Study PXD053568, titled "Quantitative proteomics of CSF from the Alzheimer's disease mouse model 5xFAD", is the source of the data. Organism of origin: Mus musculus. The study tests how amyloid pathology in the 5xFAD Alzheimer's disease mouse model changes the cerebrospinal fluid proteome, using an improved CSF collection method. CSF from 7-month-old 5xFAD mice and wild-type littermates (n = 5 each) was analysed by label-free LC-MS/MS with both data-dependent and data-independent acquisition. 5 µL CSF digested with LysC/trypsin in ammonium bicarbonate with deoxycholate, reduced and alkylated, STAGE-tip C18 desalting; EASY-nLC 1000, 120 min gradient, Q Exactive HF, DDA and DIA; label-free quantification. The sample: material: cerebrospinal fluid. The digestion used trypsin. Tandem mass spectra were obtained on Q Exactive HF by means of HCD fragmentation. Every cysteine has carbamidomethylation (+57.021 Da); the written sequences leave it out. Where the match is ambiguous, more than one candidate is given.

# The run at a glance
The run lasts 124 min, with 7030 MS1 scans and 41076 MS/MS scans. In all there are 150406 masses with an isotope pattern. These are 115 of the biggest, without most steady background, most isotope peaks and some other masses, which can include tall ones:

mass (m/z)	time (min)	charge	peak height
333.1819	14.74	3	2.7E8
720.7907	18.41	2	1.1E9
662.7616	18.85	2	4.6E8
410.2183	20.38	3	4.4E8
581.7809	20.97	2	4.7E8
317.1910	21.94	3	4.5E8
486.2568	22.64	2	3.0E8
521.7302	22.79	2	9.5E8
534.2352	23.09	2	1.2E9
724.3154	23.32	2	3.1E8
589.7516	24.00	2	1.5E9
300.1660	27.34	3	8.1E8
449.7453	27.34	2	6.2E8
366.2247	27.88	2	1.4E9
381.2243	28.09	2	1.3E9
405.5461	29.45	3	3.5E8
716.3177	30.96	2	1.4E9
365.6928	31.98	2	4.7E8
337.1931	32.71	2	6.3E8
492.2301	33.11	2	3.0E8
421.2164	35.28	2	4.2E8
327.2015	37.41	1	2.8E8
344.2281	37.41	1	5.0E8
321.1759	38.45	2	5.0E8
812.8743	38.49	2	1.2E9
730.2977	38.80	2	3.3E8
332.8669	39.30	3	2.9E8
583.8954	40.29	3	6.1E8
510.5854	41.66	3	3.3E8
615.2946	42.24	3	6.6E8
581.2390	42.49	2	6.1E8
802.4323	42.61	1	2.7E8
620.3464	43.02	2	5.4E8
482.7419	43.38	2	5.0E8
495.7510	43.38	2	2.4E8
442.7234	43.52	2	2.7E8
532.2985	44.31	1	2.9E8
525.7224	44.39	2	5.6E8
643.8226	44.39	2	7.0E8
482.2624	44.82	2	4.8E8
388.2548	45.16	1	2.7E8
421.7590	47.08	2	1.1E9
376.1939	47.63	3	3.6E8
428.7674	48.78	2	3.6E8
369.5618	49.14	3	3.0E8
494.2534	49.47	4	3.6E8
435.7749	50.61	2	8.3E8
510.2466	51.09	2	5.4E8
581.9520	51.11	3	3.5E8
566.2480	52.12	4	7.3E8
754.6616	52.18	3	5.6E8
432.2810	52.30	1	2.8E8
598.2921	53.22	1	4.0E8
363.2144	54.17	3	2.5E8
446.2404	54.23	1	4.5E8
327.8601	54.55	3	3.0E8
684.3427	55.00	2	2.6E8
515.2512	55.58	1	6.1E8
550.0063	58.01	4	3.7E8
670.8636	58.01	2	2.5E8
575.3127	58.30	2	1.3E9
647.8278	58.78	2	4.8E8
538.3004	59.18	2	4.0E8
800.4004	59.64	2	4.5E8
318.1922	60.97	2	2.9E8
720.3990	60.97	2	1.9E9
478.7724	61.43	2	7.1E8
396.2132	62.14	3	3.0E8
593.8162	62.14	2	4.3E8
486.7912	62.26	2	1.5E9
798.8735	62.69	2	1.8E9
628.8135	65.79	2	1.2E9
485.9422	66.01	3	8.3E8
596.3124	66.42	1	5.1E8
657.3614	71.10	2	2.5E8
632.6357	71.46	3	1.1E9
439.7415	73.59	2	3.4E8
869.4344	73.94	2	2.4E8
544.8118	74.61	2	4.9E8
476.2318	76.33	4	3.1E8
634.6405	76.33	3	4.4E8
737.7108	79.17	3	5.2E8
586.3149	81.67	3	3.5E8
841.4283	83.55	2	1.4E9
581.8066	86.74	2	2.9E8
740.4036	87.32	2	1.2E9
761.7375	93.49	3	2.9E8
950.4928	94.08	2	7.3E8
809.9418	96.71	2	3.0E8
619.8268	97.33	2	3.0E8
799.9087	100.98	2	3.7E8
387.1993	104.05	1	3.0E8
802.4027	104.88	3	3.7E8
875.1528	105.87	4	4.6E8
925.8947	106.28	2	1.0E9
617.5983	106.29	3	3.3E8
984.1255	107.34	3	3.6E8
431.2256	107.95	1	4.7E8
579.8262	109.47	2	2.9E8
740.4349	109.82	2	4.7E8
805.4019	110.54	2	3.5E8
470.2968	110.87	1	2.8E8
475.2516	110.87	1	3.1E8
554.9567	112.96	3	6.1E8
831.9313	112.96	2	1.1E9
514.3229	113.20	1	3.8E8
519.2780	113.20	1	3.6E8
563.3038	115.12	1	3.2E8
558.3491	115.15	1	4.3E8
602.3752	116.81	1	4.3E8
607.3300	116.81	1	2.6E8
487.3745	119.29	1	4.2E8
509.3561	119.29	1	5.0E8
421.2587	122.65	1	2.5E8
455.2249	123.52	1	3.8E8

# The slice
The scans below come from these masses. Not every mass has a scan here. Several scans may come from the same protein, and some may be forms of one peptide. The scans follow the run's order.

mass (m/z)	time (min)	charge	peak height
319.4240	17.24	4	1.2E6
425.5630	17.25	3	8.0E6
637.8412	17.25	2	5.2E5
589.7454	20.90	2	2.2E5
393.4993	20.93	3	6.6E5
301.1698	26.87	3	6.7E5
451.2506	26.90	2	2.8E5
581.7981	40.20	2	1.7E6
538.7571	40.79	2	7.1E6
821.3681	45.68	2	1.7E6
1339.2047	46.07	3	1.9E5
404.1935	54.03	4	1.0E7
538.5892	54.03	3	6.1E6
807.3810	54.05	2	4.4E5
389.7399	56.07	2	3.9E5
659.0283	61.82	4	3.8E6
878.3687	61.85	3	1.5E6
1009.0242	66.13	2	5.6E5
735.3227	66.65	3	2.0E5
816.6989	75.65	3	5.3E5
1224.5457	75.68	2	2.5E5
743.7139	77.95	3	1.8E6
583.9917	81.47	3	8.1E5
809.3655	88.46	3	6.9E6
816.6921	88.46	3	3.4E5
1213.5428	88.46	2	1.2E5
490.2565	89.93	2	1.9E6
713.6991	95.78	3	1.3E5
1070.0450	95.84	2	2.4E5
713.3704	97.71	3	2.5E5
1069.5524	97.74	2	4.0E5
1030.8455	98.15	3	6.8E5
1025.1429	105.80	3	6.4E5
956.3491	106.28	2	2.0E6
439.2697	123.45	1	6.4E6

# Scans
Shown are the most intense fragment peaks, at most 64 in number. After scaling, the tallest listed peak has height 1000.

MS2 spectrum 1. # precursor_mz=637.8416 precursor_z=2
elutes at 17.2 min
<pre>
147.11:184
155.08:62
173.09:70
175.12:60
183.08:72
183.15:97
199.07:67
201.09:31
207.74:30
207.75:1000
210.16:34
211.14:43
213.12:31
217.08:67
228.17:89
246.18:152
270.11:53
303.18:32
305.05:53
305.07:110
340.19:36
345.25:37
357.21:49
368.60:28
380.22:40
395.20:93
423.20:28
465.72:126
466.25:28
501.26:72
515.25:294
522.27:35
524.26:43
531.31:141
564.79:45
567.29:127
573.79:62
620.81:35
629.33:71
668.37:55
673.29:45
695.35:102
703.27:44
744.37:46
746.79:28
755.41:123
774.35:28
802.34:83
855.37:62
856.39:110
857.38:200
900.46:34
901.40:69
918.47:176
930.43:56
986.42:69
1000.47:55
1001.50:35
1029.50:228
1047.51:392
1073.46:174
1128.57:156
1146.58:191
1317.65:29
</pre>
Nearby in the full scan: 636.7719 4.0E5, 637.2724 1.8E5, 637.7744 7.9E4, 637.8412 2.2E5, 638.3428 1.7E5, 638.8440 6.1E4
Identified fragments: 147.11 y1 +K, 246.18 y2 +V, 345.25 y3 +V, 531.31 y5 +GE, 668.37 y6 +H, 755.41 y7 +S, 918.47 y8 +Y, 1047.51 y9 +E, 524.26 y9^2+, 1146.58 y10 +V, 573.79 y10^2+, 228.17 b2 +KV, 357.21 b3 +E, 744.37 b6 +YSH, 930.43 b8 +GE, 465.72 b8^2+, 1029.50 b9 +V, 515.25 b9^2+, 1128.57 b10 +V, 564.79 b10^2+, 900.46 y8-H2O, 210.16 b2-H2O, 211.14 b2-NH3, 340.19 b3-NH3, 629.33 prec-NH3^2+, 423.20 HGEV internal
Putative peptide: KVEYSHGEVVK
Conf.: firm
Likely also present: EASECQTAGYR (2+), giving 175.12 y1, 201.09 b2, 395.20 y3, 567.29 y5, 695.35 y6, 855.37 y7

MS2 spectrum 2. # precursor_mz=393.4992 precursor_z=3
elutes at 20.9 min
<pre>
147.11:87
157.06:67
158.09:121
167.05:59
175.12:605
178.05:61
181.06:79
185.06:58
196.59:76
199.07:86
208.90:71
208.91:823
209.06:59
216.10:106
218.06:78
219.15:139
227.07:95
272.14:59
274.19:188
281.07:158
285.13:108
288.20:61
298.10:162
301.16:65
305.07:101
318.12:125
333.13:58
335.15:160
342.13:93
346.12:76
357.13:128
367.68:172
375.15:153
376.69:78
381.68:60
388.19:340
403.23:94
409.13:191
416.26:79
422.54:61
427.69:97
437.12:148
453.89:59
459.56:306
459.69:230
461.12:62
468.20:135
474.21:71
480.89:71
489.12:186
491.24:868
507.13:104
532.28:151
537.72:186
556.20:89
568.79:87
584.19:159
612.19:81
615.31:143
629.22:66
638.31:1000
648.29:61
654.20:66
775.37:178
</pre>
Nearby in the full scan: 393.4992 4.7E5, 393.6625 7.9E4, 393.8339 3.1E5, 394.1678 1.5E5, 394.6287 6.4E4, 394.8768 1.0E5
Identified fragments: 175.12 y1 +R, 335.15 y2 +C, 196.59 y3^2+ +G, 491.24 y4 +V, 638.31 y5 +F, 775.37 y6 +H, 388.19 y6^2+, 468.20 y7^2+ +C, 158.09 y1-NH3, 318.12 y2-NH3, 375.15 y3-NH3, 474.21 y4-NH3, 459.69 y7-NH3^2+, 227.07 b2-NH3, 216.10 a2, 218.06 GC internal, 285.13 HF internal, 298.10 CH internal
Putative peptide: NECHFVGCR
Conf.: firm

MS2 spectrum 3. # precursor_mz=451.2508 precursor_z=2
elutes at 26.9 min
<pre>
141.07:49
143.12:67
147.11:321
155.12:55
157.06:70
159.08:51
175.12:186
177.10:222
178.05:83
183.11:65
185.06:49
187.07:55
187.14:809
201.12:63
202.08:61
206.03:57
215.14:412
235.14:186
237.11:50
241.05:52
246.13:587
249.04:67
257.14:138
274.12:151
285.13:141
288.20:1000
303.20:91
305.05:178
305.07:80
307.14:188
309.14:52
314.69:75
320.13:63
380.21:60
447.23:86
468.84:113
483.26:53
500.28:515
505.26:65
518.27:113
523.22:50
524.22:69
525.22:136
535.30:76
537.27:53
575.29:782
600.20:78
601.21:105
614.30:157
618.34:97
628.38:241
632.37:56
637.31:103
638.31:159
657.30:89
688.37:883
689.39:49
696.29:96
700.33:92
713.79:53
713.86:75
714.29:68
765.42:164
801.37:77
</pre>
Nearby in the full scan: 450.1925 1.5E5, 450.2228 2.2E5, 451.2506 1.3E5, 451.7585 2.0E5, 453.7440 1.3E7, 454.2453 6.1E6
Identified fragments: 175.12 y1 +R, 288.20 y2 +L, 500.28 y4 +PD, 628.38 y5 +K, 314.69 y5^2+, 274.12 b2 +CL, 614.30 b5 +KPD, 483.26 y4-NH3, 246.13 a2
Putative peptide: CLKPDLR
Conf.: good

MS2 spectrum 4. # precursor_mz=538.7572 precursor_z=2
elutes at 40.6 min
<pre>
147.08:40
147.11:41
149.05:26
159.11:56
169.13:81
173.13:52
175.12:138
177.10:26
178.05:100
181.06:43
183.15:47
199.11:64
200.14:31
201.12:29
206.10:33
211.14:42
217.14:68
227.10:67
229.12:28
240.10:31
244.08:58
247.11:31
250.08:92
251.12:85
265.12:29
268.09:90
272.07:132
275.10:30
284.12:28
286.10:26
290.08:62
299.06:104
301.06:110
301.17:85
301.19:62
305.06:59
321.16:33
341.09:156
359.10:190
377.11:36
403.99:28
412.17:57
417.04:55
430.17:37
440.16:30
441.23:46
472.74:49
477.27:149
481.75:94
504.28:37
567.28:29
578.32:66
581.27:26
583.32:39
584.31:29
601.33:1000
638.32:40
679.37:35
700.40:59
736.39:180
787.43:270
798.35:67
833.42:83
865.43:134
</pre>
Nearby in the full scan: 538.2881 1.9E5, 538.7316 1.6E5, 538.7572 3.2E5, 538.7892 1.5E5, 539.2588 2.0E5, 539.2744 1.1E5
Identified fragments: 175.12 y1 +R, 504.28 y4 +TLD, 601.33 y5 +P, 301.17 y5^2+, 700.40 y6 +V, 787.43 y7 +S, 290.08 b2 +EC, 377.11 b3 +S, 583.32 y5-H2O, 584.31 y5-NH3, 272.07 b2-H2O, 359.10 b3-H2O, 199.11 PT internal, 201.12 LD-CO internal, 229.12 LD internal
Putative peptide: ECSVPTLDR
Conf.: firm

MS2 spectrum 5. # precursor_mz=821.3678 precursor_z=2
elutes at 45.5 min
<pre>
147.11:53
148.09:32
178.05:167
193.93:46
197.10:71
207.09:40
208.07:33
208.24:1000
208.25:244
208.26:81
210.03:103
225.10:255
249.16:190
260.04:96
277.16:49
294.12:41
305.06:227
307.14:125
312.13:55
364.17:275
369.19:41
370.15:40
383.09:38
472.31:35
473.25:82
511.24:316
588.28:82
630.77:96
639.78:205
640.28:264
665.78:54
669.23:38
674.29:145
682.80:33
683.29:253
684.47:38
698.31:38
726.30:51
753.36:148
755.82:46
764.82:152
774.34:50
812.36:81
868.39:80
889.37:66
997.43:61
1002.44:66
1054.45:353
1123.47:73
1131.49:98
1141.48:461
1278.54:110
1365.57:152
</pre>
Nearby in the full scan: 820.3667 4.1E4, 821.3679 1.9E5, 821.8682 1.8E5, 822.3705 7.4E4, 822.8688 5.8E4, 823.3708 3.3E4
Identified fragments: 147.11 y1 +K, 307.14 y2 +C, 364.17 y3 +G, 511.24 y4 +F, 640.28 y5 +E, 753.36 y6 +I, 868.39 y7 +D, 997.43 y8 +E, 1054.45 y9 +G, 1141.48 y10 +S, 1365.57 y12 +SH, 683.29 y12^2+, 764.82 y13^2+ +Y, 277.16 b2 +IY, 588.28 b5 +SHS, 774.34 b7 +GE, 889.37 b8 +D, 1002.44 b9 +I, 1131.49 b10 +E, 639.78 b11^2+ +F, 1123.47 y10-H2O, 674.29 y12-H2O^2+, 755.82 y13-H2O^2+, 249.16 a2, 812.36 prec-H2O^2+, 197.10 SH-CO internal, 207.09 SH-H2O internal, 225.10 SH internal, 294.12 SHS-H2O internal, 312.13 SHS internal
Putative peptide: IYSHSGEDIEFGCK
Conf.: firm

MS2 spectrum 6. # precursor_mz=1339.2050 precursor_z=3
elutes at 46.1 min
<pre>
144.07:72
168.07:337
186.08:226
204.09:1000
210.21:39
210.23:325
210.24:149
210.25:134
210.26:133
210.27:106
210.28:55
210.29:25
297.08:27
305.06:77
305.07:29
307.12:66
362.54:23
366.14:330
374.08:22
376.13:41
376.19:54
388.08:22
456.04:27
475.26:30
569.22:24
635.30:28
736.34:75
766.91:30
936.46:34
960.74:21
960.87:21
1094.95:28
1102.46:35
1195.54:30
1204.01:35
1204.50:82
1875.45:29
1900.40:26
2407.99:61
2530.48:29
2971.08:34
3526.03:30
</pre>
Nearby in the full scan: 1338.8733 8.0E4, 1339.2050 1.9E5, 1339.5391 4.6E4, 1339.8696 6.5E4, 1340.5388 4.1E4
Identified fragments: 376.19 y3 +NSR, 475.26 y4 +V, 635.30 y5 +C, 736.34 y6 +T, 936.46 y8 +TV, 1195.54 y11 +GSD, 376.13 b3 +CQS, 144.07 oxonium HexNAc fragment, 168.07 oxonium HexNAc-2H2O, 186.08 oxonium HexNAc-H2O, 204.09 oxonium HexNAc, 366.14 oxonium HexHexNAc, 1102.46 Y0^2+, 1204.01 Y1^2+
Putative peptide: CQSPYQMNGSDTVTCVNSR, glycosylated (about 1810 Da of glycan, composition uncertain), taking the precursor as the M+2 isotope peak
Conf.: good

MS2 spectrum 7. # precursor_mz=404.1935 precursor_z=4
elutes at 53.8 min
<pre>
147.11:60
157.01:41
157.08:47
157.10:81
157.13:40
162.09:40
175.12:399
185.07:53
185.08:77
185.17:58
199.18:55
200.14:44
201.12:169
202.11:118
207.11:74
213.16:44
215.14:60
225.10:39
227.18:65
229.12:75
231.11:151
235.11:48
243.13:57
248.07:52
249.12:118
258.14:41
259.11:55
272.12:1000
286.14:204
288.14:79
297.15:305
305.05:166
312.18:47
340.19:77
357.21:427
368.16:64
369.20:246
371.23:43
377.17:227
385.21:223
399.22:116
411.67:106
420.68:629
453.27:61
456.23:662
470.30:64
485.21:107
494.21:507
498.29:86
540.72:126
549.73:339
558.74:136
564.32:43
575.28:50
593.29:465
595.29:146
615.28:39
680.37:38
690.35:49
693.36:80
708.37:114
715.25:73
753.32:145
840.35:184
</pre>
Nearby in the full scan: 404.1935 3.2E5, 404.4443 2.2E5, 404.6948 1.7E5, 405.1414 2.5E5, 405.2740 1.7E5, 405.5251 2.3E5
Identified fragments: 175.12 y1 +R, 312.18 y2 +H, 369.20 y3 +G, 456.23 y4 +S, 593.29 y5 +H, 297.15 y5^2+, 753.32 y6 +C, 377.17 y6^2+, 840.35 y7 +S, 420.68 y7^2+, 494.21 y8^2+ +F, 558.74 y9^2+ +E, 615.28 y10^2+ +L, 157.10 b2 +VG, 272.12 b3 +D, 385.21 b4 +L, 498.29 b5 +L, 575.28 y5-H2O, 288.14 y5-H2O^2+, 368.16 y6-H2O^2+, 411.67 y7-H2O^2+, 485.21 y8-H2O^2+, 549.73 y9-H2O^2+, 357.21 a4, 470.30 a5, 199.18 LL-CO internal, 201.12 DL-CO internal, 207.11 FS-CO internal, 215.14 LE-CO internal, 225.10 HS internal, 227.18 LL internal, 229.12 DL internal, 235.11 FS internal, 243.13 LE internal, 248.07 SC internal, 286.14 GDL internal, 399.22 GDLL internal
Putative peptide: VGDLLEFSCHSGHR
Conf.: firm

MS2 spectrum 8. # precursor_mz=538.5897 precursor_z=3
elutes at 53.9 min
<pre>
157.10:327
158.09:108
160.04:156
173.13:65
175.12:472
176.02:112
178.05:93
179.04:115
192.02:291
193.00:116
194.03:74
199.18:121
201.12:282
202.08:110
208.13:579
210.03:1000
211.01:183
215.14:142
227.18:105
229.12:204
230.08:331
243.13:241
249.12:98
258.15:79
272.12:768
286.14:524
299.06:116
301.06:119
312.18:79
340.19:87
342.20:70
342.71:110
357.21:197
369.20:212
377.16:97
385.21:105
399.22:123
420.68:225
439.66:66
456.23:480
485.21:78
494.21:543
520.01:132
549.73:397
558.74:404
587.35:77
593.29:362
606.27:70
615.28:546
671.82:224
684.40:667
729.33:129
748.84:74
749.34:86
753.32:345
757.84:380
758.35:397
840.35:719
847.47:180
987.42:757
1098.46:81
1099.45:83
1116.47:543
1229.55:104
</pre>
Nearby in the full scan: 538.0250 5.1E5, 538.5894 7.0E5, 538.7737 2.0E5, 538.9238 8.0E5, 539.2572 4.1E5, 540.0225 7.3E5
Same neutral mass as scan 7, in a different charge state and at about the same time. Shared peaks include scan 7's y5, y6, y6^2+, y7, y7^2+, y8^2+, y9^2+ and y10^2+.
Identified fragments: 175.12 y1 +R, 312.18 y2 +H, 369.20 y3 +G, 456.23 y4 +S, 593.29 y5 +H, 753.32 y6 +C, 377.16 y6^2+, 840.35 y7 +S, 420.68 y7^2+, 987.42 y8 +F, 494.21 y8^2+, 1116.47 y9 +E, 558.74 y9^2+, 1229.55 y10 +L, 615.28 y10^2+, 671.82 y11^2+ +L, 729.33 y12^2+ +D, 757.84 y13^2+ +G, 157.10 b2 +VG, 272.12 b3 +D, 385.21 b4 +L, 158.09 y1-NH3, 485.21 y8-H2O^2+, 1098.46 y9-H2O, 549.73 y9-H2O^2+, 606.27 y10-H2O^2+, 748.84 y13-H2O^2+, 357.21 a4, 199.18 LL-CO internal, 201.12 DL-CO internal, 215.14 LE-CO internal, 227.18 LL internal, 229.12 DL internal, 243.13 LE internal, 286.14 GDL internal, 342.20 DLL internal, 399.22 GDLL internal, 749.34 y13-H2O^2+ 13C, 758.35 y13^2+ 13C, 1099.45 y9-H2O 13C
Putative peptide: VGDLLEFSCHSGHR
Conf.: firm

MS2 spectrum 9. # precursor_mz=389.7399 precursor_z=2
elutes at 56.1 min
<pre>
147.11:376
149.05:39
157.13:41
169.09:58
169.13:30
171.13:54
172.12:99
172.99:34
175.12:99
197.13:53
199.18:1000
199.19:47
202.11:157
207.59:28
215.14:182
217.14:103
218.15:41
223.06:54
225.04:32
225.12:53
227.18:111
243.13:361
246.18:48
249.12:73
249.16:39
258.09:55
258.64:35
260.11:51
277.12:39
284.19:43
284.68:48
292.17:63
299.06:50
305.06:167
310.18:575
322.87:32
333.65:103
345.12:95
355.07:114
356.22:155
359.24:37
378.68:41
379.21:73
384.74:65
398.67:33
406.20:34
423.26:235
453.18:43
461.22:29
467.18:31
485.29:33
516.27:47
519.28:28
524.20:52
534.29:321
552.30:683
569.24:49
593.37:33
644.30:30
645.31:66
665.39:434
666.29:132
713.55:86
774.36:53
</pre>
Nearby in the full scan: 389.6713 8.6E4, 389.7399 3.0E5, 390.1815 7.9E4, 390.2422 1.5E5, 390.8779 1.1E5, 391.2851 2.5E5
Identified fragments: none made
Putative peptide: no confident match

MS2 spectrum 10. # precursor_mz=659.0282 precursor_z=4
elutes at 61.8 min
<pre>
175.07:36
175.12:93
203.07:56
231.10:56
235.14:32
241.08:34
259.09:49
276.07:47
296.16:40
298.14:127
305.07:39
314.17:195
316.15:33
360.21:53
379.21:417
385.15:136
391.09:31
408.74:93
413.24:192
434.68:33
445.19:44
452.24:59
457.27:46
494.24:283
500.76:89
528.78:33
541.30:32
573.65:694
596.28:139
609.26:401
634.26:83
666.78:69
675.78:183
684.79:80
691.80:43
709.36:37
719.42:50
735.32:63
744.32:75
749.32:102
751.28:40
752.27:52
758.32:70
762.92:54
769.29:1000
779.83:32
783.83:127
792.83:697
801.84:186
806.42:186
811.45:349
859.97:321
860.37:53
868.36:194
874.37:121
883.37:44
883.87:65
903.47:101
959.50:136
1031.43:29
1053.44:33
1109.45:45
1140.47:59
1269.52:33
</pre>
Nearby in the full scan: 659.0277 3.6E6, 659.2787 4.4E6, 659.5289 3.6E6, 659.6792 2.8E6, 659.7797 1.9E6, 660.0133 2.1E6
Identified fragments: 175.12 y1 +R, 379.21 y3 +GF, 494.24 y4 +D, 609.26 y5 +D, 769.29 y6 +C, 385.15 y6^2+, 868.36 y7 +V, 434.68 y7^2+, 1031.43 y8 +Y, 203.07 b2 +DS, 316.15 b3 +I, 445.19 b4 +E, 1109.45 b10, 634.26 b12^2+ +GT, 684.79 b13^2+ +T, 758.32 b14^2+ +F, 801.84 b15^2+ +S, 883.37 b16^2+ +Y, 751.28 y6-H2O, 752.27 y6-NH3, 298.14 b3-H2O, 675.78 b13-H2O^2+, 749.32 b14-H2O^2+, 792.83 b15-H2O^2+, 874.37 b16-H2O^2+, 175.07 a2, 276.07 CD internal, 391.09 CDD internal, 883.87 b16^2+ 13C
Putative peptide: DSIESSSHEHGTTFSYVCDDGFR
Conf.: firm
Likely also present: EEPPSLRPAPPPISGGGYR (3+), giving 259.09 b2, 596.28 y6, 709.36 y7, 806.42 y8, 903.47 y9

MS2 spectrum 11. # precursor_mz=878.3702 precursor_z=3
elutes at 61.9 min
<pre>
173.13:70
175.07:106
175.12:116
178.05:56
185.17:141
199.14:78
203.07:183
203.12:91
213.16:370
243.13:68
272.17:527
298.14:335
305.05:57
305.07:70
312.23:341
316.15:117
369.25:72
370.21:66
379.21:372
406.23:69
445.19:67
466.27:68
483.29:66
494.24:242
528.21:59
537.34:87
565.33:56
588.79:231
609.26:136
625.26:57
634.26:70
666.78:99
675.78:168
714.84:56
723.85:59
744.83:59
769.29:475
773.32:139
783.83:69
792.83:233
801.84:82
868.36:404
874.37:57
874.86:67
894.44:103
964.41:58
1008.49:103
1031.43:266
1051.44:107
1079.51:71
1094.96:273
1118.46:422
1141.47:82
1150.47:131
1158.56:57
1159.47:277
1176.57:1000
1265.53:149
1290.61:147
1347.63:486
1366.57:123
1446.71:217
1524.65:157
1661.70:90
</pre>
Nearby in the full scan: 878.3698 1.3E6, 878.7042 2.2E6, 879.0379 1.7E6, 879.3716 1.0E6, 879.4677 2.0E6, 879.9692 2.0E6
The same neutral mass as scan 10, at another charge and at about the same time. Recurring here: scan 10's b15^2+, y1, y3, y4, y5, y6, y7 and y8.
Identified fragments: 175.12 y1 +R, 379.21 y3 +GF, 494.24 y4 +D, 609.26 y5 +D, 769.29 y6 +C, 868.36 y7 +V, 1031.43 y8 +Y, 1118.46 y9 +S, 1265.53 y10 +F, 1366.57 y11 +T, 1524.65 y13 +GT, 1661.70 y14 +H, 964.41 y16^2+ +HE, 1051.44 y18^2+ +SS, 1094.96 y19^2+ +S, 1159.47 y20^2+ +E, 773.32 y20^3+, 203.07 b2 +DS, 316.15 b3 +I, 445.19 b4 +E, 634.26 b12^2+, 801.84 b15^2+ +TFS, 1150.47 y20-H2O^2+, 298.14 b3-H2O, 625.26 b12-H2O^2+, 675.78 b13-H2O^2+, 792.83 b15-H2O^2+, 874.37 b16-H2O^2+, 175.07 a2, 243.13 IE internal, 874.86 b16-H2O^2+ 13C
Putative peptide: DSIESSSHEHGTTFSYVCDDGFR
Conf.: firm

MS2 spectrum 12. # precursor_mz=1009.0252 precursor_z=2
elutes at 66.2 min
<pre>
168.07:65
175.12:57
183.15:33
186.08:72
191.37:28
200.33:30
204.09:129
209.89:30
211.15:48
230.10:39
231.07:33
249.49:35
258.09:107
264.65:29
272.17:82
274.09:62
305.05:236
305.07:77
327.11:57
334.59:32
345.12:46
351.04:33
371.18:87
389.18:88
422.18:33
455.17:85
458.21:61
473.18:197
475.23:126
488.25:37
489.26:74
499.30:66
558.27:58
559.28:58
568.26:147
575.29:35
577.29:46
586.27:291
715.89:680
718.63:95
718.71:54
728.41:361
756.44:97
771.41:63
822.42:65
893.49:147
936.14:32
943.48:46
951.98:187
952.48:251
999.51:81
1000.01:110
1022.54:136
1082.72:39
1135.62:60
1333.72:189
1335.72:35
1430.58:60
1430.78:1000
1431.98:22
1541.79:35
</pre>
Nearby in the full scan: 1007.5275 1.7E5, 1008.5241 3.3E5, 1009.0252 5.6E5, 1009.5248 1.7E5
Identified fragments: 175.12 y1 +R, 272.17 y2 +P, 499.30 y4 +NL, 756.44 y7 +GSI, 893.49 y8 +H, 1022.54 y9 +E, 1135.62 y10 +I, 1333.72 y12 +PT, 1430.78 y13 +P, 715.89 y13^2+, 951.98 y17^2+, 211.15 b2 +IP, 371.18 b3 +C, 458.21 b4 +S, 586.27 b5 +Q, 771.41 y14-NH3^2+, 568.26 b5-H2O, 183.15 a2, 558.27 a5, 999.51 prec-H2O^2+, 1000.01 prec-NH3^2+, 230.10 PC-CO internal, 258.09 PC internal, 327.11 PCS-H2O internal, 345.12 PCS internal, 473.18 PCSQ internal, 559.28 a5 13C, 952.48 y17^2+ 13C
Putative peptide: IPCSQPPTIEHGSINLPR with an M+1 precursor
Conf.: firm

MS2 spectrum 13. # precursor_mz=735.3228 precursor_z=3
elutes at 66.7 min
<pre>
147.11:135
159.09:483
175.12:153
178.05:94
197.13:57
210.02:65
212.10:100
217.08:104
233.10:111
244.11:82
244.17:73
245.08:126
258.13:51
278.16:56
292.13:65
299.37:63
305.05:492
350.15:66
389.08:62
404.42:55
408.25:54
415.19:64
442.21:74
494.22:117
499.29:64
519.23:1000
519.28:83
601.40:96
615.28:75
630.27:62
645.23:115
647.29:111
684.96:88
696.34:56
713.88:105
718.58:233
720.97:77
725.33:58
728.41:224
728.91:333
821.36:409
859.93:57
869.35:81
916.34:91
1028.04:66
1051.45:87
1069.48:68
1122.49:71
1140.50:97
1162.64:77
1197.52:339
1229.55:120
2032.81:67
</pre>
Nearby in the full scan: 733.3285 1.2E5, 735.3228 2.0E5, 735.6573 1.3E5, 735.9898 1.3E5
Identified fragments: 175.12 y1 +R, 519.23 y4 +PSC, 647.29 y5 +Q, 821.36 y7 +SS, 245.08 b2 +DE, 869.35 b7, 1140.50 b10 +LSA, 1197.52 b11 +G, 630.27 y5-NH3, 1051.45 b9-H2O, 1122.49 b10-H2O, 217.08 a2, 244.11 GW internal, 159.09 W immonium
Putative peptide: DEEVVHCLSAGWSSQPSCR
Conf.: firm

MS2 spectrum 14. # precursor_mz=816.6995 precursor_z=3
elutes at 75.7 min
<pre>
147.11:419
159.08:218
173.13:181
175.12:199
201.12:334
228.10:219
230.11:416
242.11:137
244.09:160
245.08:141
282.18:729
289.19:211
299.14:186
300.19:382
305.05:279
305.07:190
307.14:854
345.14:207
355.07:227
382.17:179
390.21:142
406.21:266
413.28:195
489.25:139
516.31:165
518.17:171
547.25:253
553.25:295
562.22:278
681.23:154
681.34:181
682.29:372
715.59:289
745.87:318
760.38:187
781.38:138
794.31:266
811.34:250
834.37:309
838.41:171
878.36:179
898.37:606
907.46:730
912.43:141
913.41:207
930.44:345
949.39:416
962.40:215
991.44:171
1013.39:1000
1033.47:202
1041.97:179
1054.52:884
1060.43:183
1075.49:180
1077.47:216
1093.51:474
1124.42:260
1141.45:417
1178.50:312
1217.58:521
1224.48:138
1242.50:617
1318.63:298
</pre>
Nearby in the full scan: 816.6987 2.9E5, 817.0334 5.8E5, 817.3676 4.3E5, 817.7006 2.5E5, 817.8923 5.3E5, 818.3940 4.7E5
Identified fragments: 147.11 y1 +K, 307.14 y2 +C, 406.21 y3 +V, 553.25 y4 +M[Oxidation], 682.29 y5 +E, 811.34 y6 +E, 898.37 y7 +S, 1013.39 y8 +D, 1141.45 y9 +Q, 1242.50 y10 +T, 201.12 b2 +LS, 300.19 b3 +V, 413.28 b4 +L, 930.44 b8, 1093.51 b9 +Y, 489.25 y4-CH4SO, 794.31 y6-NH3, 834.37 y7-CH4SO, 949.39 y8-CH4SO, 1124.42 y9-NH3, 562.22 y9-H2O^2+, 1178.50 y10-CH4SO, 1224.48 y10-H2O, 282.18 b3-H2O, 912.43 b8-H2O, 913.41 b8-NH3, 1075.49 b9-H2O, 173.13 a2, 230.11 TQ internal, 244.09 QD internal, 345.14 TQD internal, 518.17 CQDN internal
Putative peptide: LSVLCQDNYLTQDSEEM[Oxidation]VCK
Conf.: firm

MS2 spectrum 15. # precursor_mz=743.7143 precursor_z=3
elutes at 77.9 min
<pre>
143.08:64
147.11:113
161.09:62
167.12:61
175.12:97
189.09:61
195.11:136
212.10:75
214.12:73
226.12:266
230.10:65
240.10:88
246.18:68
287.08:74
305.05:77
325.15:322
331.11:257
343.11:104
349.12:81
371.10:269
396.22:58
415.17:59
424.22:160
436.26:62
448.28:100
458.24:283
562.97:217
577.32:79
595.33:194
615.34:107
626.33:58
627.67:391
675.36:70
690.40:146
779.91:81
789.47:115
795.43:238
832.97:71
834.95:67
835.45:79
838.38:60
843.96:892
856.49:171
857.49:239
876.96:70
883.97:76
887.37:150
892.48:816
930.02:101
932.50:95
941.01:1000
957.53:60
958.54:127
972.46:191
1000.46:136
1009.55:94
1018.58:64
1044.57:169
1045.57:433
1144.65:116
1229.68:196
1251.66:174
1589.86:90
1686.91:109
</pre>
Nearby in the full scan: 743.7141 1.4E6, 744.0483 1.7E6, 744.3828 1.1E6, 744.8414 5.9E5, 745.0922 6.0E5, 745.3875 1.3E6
Identified fragments: none made
Putative peptide: no reliable match

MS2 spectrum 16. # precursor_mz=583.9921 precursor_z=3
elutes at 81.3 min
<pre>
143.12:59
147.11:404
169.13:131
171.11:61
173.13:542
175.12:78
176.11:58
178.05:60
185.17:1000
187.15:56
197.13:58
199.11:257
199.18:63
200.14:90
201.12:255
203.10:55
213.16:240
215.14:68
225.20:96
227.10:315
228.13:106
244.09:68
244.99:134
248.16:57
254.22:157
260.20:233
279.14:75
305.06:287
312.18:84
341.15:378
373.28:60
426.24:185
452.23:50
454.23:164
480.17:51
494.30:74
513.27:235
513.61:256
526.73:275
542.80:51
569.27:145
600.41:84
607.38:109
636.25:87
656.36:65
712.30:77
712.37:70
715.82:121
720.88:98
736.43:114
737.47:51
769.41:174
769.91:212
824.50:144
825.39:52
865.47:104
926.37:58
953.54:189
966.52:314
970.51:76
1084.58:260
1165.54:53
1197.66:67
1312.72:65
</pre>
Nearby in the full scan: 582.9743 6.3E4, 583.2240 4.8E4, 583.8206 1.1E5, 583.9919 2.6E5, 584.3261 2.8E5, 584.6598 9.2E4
Identified fragments: 147.11 y1 +K, 260.20 y2 +L, 373.28 y3 +I, 187.15 y3^2+, 600.41 y5 +NI, 737.47 y6 +H, 824.50 y7 +S, 953.54 y8 +E, 1084.58 y9 +M, 542.80 y9^2+, 1197.66 y10 +I, 656.36 y11^2+ +N, 720.88 y12^2+ +E, 769.41 y13^2+ +P, 513.27 y13^3+, 213.16 b2 +VI, 712.37 y12-NH3^2+, 185.17 a2, 341.15 PEN internal, 452.23 SHNI internal, 454.23 IPEN internal, 513.61 y13^3+ 13C, 769.91 y13^2+ 13C
Putative peptide: VIPENIMESHNIILK
Conf.: firm

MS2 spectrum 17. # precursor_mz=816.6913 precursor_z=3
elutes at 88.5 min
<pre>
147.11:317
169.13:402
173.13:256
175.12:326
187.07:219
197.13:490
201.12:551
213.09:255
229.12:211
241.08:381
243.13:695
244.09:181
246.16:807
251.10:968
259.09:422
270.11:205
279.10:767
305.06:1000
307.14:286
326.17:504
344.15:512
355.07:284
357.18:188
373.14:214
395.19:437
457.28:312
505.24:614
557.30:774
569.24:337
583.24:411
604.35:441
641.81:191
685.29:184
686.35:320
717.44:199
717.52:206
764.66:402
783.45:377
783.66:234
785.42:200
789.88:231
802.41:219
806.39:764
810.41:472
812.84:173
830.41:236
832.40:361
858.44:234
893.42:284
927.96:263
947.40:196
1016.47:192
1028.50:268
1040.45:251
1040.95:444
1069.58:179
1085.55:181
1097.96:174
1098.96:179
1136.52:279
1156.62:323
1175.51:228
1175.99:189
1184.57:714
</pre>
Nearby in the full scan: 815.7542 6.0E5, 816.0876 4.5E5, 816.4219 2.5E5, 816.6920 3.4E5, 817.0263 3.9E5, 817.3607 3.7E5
Identified fragments: none made
Putative peptide: no reliable match

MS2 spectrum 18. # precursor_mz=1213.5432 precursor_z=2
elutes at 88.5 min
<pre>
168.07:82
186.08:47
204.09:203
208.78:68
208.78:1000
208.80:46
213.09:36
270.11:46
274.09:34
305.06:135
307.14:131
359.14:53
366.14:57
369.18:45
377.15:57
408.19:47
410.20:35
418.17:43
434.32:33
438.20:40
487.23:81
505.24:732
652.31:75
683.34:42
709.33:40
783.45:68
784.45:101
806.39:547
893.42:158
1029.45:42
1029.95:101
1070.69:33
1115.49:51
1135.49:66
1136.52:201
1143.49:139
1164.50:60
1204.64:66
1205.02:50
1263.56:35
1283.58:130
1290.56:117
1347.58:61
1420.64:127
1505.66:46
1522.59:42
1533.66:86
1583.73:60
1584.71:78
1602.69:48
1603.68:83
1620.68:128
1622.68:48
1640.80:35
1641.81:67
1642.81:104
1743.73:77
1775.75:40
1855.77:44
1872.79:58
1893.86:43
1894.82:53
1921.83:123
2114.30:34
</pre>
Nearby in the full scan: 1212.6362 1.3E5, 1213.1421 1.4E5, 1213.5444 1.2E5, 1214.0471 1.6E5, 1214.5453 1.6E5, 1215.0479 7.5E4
Identified fragments: 307.14 y2 +CK, 408.19 y3 +T, 505.24 y4 +P, 652.31 y5 +F, 709.33 y6 +G, 806.39 y7 +P, 893.42 y8 +S, 1136.52 y10 +GW, 1283.58 y11 +F, 1420.64 y12 +H, 1743.73 y14 +CY, 1029.45 y17^2+ +SVQ, 1135.49 y19^2+ +PD, 369.18 b4, 683.34 b7 +SVQ, 1143.49 b10 +CYH, 1290.56 b11 +F, 1347.58 b12 +G, 1533.66 b13 +W, 1620.68 b14 +S, 1921.83 b17 +PGF, 487.23 y4-H2O, 438.20 b5-H2O, 1602.69 b14-H2O, 1603.68 b14-NH3, 1115.49 a10, 1505.66 a13, 1205.02 prec-NH3^2+, 213.09 PD internal, 270.11 GPD internal, 359.14 PTC internal, 1029.95 y17^2+ 13C
Putative peptide: VGPDSVQCYHFGWSPGFPTCK
Conf.: firm

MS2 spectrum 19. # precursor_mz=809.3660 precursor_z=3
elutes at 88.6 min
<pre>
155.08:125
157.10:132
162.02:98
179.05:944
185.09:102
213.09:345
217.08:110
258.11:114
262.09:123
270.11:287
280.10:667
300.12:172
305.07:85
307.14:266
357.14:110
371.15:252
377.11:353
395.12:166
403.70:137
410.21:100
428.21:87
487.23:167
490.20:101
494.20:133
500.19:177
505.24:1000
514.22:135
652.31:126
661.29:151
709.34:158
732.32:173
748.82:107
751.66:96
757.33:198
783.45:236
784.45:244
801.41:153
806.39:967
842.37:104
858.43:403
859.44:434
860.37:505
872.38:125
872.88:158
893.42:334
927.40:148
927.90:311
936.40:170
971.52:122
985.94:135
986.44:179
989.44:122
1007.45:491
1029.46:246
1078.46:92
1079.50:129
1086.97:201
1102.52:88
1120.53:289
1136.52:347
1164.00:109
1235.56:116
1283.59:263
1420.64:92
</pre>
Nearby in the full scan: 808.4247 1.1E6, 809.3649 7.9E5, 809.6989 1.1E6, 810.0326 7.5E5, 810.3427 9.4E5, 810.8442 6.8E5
The same neutral mass as scan 18, at another charge and at about the same time. The peaks in common include scan 18's y5, y6, y7, y8, y10, y11, y12 and y17^2+.
Identified fragments: 307.14 y2 +CK, 505.24 y4 +PT, 652.31 y5 +F, 709.34 y6 +G, 806.39 y7 +P, 403.70 y7^2+, 893.42 y8 +S, 1079.50 y9 +W, 1136.52 y10 +G, 1283.59 y11 +F, 1420.64 y12 +H, 872.38 y14^2+ +CY, 936.40 y15^2+ +Q, 985.94 y16^2+ +V, 1029.46 y17^2+ +S, 1086.97 y18^2+ +D, 757.33 y19^3+ +P, 1164.00 y20^2+ +G, 157.10 b2 +VG, 487.23 y4-H2O, 927.40 y15-H2O^2+, 927.90 y15-NH3^2+, 1078.46 y18-NH3^2+, 270.11 GPD internal, 300.12 PDS internal, 357.14 GPDS internal, 872.88 y14^2+ 13C, 986.44 y16^2+ 13C
Putative peptide: VGPDSVQCYHFGWSPGFPTCK
Conf.: firm

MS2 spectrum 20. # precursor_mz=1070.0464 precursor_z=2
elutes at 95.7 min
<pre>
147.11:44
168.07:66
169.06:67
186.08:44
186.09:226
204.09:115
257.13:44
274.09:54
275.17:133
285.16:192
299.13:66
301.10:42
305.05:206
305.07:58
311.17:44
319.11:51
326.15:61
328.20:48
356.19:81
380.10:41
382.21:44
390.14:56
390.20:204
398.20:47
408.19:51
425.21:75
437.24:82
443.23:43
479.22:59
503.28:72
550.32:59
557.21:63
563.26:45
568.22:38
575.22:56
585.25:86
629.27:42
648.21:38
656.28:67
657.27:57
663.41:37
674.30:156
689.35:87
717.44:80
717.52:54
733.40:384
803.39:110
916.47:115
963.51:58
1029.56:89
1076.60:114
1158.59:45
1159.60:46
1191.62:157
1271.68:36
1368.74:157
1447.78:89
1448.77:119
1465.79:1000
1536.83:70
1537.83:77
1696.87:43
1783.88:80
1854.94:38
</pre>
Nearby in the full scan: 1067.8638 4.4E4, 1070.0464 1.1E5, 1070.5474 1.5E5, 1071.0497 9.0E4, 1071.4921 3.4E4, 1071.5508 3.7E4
Identified fragments: 147.11 y1 +K, 275.17 y3 +GA, 390.20 y4 +N[Deamidated], 503.28 y5 +I, 689.35 y7 +GE, 803.39 y8 +N, 916.47 y9 +L, 1029.56 y10 +I, 1158.59 y11 +E, 1271.68 y12 +L, 1368.74 y13 +P, 1465.79 y14 +P, 733.40 y14^2+, 1536.83 y15 +A, 1696.87 y16 +C, 1783.88 y17 +S, 1854.94 y18 +A, 186.09 b2 +GQ, 285.16 b3 +V, 356.19 b4 +A, 443.23 b5 +S, 674.30 b7 +CA, 1447.78 y14-H2O, 1448.77 y14-NH3, 169.06 b2-NH3, 425.21 b5-H2O, 585.25 b6-H2O, 656.28 b7-H2O, 657.27 b7-NH3, 328.20 a4, 301.10 ASC-H2O internal, 319.11 ASC internal, 390.14 ASCA internal, 437.24 PPLE internal, 550.32 PPLEI internal, 663.41 PPLEIL internal, 1159.60 y11 13C, 1537.83 y15 13C
Putative peptide: GQVASCAPPLEILNGEIN[Deamidated]GAK
Conf.: firm

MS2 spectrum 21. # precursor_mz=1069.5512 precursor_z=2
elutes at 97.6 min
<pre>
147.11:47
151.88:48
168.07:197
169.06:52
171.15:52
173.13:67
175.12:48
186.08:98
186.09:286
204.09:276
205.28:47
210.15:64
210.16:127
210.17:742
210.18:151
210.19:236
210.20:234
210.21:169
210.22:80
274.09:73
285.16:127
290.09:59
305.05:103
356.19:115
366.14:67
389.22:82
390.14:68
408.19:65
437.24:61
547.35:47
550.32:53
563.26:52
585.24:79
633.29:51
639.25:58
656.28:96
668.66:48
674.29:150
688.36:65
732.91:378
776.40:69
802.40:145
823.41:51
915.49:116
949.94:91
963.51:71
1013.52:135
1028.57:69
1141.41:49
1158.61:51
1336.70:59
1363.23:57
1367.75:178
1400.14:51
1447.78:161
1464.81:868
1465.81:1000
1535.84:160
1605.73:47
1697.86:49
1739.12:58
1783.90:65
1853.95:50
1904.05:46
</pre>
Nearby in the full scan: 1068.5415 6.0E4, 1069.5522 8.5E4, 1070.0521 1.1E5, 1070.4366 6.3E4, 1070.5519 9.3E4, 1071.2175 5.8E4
Against scan 20, this peptide measures about 0.99 Da lighter. Shared peaks include scan 20's b2, b3, b4, b7 and y1. Moved by the same mass: scan 20's y4 to 389.22, y7 to 688.36, y8 to 802.40, y9 to 915.49, y10 to 1028.57.
Identified fragments: 147.11 y1 +K, 389.22 y4 +NGA, 688.36 y7 +GEI, 802.40 y8 +N, 915.49 y9 +L, 1028.57 y10 +I, 1367.75 y13 +PLE, 1464.81 y14 +P, 732.91 y14^2+, 1535.84 y15 +A, 1853.95 y18 +ASC, 186.09 b2 +GQ, 285.16 b3 +V, 356.19 b4 +A, 674.29 b7 +SCA, 1336.70 b13, 1447.78 y14-NH3, 169.06 b2-NH3, 585.24 b6-H2O, 656.28 b7-H2O, 390.14 ASCA internal, 437.24 PPLE internal, 550.32 PPLEI internal, 1465.81 y14 13C
Putative peptide: GQVASCAPPLEILNGEINGAK
Conf.: firm

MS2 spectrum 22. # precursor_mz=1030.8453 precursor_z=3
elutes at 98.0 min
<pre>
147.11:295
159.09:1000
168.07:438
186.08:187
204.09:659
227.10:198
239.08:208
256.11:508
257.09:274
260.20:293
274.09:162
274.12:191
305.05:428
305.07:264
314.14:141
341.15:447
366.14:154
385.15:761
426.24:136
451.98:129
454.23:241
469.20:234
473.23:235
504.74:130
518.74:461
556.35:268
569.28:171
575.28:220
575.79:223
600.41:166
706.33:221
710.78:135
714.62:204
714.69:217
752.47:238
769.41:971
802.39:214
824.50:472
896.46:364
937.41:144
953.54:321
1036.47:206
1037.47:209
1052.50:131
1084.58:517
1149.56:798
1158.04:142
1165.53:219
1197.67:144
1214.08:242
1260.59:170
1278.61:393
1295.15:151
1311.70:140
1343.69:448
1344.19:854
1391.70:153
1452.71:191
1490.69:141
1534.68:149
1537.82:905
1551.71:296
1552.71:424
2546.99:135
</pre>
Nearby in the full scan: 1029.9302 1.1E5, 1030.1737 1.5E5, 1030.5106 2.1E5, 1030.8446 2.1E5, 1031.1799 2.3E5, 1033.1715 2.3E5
Identified fragments: 147.11 y1 +K, 260.20 y2 +L, 600.41 y5 +NII, 824.50 y7 +SH, 953.54 y8 +E, 1084.58 y9 +M, 1197.67 y10 +I, 1311.70 y11 +N, 1537.82 y13 +PE, 769.41 y13^2+, 1295.15 y22^2+, 1343.69 y23^2+ +P, 274.12 b2 +WS, 1551.71 b13, 256.11 b2-H2O, 385.15 b3-H2O, 314.14 SEP internal, 341.15 PEN internal, 454.23 IPEN internal, 569.28 PPTCL internal, 706.33 PPTCLH internal, 159.09 W immonium, 1344.19 y23^2+ 13C, 1552.71 b13 13C
Putative peptide: WSEPPTCLHACVIPENIMESHNIILK with an M+2 precursor
Conf.: good

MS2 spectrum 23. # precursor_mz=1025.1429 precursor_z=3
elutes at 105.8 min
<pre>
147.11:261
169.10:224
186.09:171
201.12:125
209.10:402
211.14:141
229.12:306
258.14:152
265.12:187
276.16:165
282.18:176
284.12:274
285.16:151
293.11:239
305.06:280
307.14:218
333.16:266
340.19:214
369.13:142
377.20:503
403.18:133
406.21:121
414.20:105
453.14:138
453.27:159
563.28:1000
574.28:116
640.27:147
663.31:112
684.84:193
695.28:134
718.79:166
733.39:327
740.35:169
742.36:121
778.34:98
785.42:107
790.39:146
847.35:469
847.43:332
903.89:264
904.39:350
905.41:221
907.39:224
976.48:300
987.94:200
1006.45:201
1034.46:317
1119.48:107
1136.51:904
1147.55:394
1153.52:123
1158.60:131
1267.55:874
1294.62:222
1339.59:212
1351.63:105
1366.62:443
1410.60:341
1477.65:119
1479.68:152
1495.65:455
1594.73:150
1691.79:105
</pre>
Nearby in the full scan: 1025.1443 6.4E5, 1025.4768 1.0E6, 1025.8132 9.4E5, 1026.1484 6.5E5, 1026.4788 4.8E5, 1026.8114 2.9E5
Identified fragments: 147.11 y1 +K, 276.16 y2 +E, 377.20 y3 +T, 563.28 y4 +W, 733.39 y6 +GI, 847.43 y7 +N, 976.48 y8 +E, 1136.51 y9 +C, 1267.55 y10 +M, 1366.62 y11 +V, 1495.65 y12 +E, 1594.73 y13 +V, 293.11 b2 +YE, 453.14 b3 +C, 695.28 b5 +NK, 905.41 b7 +PL, 1034.46 b8 +E, 1147.55 b9 +L, 574.28 b9^2+, 1294.62 b10 +F, 1351.63 b11 +G, 1479.68 b12 +Q, 740.35 b12^2+, 258.14 y2-H2O, 1119.48 y9-NH3, 1477.65 y12-H2O, 265.12 a2, 186.09 GQ internal, 201.12 VE-CO internal, 211.14 PL internal, 229.12 VE internal, 285.16 GQV internal, 333.16 FGQ internal, 340.19 PLE internal, 403.18 CNK internal, 414.20 GQVE internal, 453.27 PLEL internal
Putative peptide: YECNKPLELFGQVEVMCENGIWTEK
Conf.: firm

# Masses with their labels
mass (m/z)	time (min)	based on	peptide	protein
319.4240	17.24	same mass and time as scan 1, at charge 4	KVEYSHGEVVK	Cfh
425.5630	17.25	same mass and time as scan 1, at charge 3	KVEYSHGEVVK	Cfh
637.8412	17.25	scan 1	KVEYSHGEVVK	Cfh
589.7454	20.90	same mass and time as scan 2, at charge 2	NECHFVGCR	Lypd6b
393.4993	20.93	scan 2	NECHFVGCR	Lypd6b
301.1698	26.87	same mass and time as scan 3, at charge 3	CLKPDLR	F13b
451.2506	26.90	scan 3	CLKPDLR	F13b
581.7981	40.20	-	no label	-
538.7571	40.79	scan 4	ECSVPTLDR	Cfh
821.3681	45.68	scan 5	IYSHSGEDIEFGCK	Cfh
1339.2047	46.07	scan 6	CQSPYQMNGSDTVTCVNSR plus an N-glycan near 1810 Da; its composition is open, taking the precursor as the M+2 isotope peak	Cfh
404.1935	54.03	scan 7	VGDLLEFSCHSGHR	Cfh
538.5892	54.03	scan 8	VGDLLEFSCHSGHR	Cfh
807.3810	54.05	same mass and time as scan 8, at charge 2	VGDLLEFSCHSGHR	Cfh
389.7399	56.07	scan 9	no label	-
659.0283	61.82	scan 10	DSIESSSHEHGTTFSYVCDDGFR	Cfh
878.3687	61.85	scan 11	DSIESSSHEHGTTFSYVCDDGFR	Cfh
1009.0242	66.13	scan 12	IPCSQPPTIEHGSINLPR with an M+1 precursor	Cfh
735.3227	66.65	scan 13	DEEVVHCLSAGWSSQPSCR	F13b
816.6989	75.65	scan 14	LSVLCQDNYLTQDSEEM[Oxidation]VCK	Cfh
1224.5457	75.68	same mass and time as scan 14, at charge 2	LSVLCQDNYLTQDSEEM[Oxidation]VCK	Cfh
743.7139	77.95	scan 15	no label	-
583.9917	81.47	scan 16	VIPENIMESHNIILK	Cfh
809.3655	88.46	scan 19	VGPDSVQCYHFGWSPGFPTCK	Cfh
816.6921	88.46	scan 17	no label	-
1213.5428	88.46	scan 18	VGPDSVQCYHFGWSPGFPTCK	Cfh
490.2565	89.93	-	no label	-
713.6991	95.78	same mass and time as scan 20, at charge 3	GQVASCAPPLEILNGEIN[Deamidated]GAK	Cfh
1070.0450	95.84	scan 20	GQVASCAPPLEILNGEIN[Deamidated]GAK	Cfh
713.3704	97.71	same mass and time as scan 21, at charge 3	GQVASCAPPLEILNGEINGAK	Cfh
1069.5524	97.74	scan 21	GQVASCAPPLEILNGEINGAK	Cfh
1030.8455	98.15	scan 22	WSEPPTCLHACVIPENIMESHNIILK with an M+2 precursor	Cfh
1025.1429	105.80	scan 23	YECNKPLELFGQVEVMCENGIWTEK	Cfh
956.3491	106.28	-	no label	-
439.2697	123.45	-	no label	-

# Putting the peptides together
- Scans 1, 4, 5, 6, 7, 8, 10, 11, 12, 14, 16, 18, 19, 20, 21, 22 and 23: 13 peptides of Complement factor H (Cfh, P06909). These scans cover residues 568-576, 589-655, 832-851, 865-882, 889-911, 1023-1041, 1080-1104, 1162-1187 and 1194-1207 of its 1234 residues.
- Scans 3 and 13: 2 peptides of Coagulation factor XIII B chain (F13b, Q07968). These scans cover residues 92-98 and 130-148 of its 669 residues.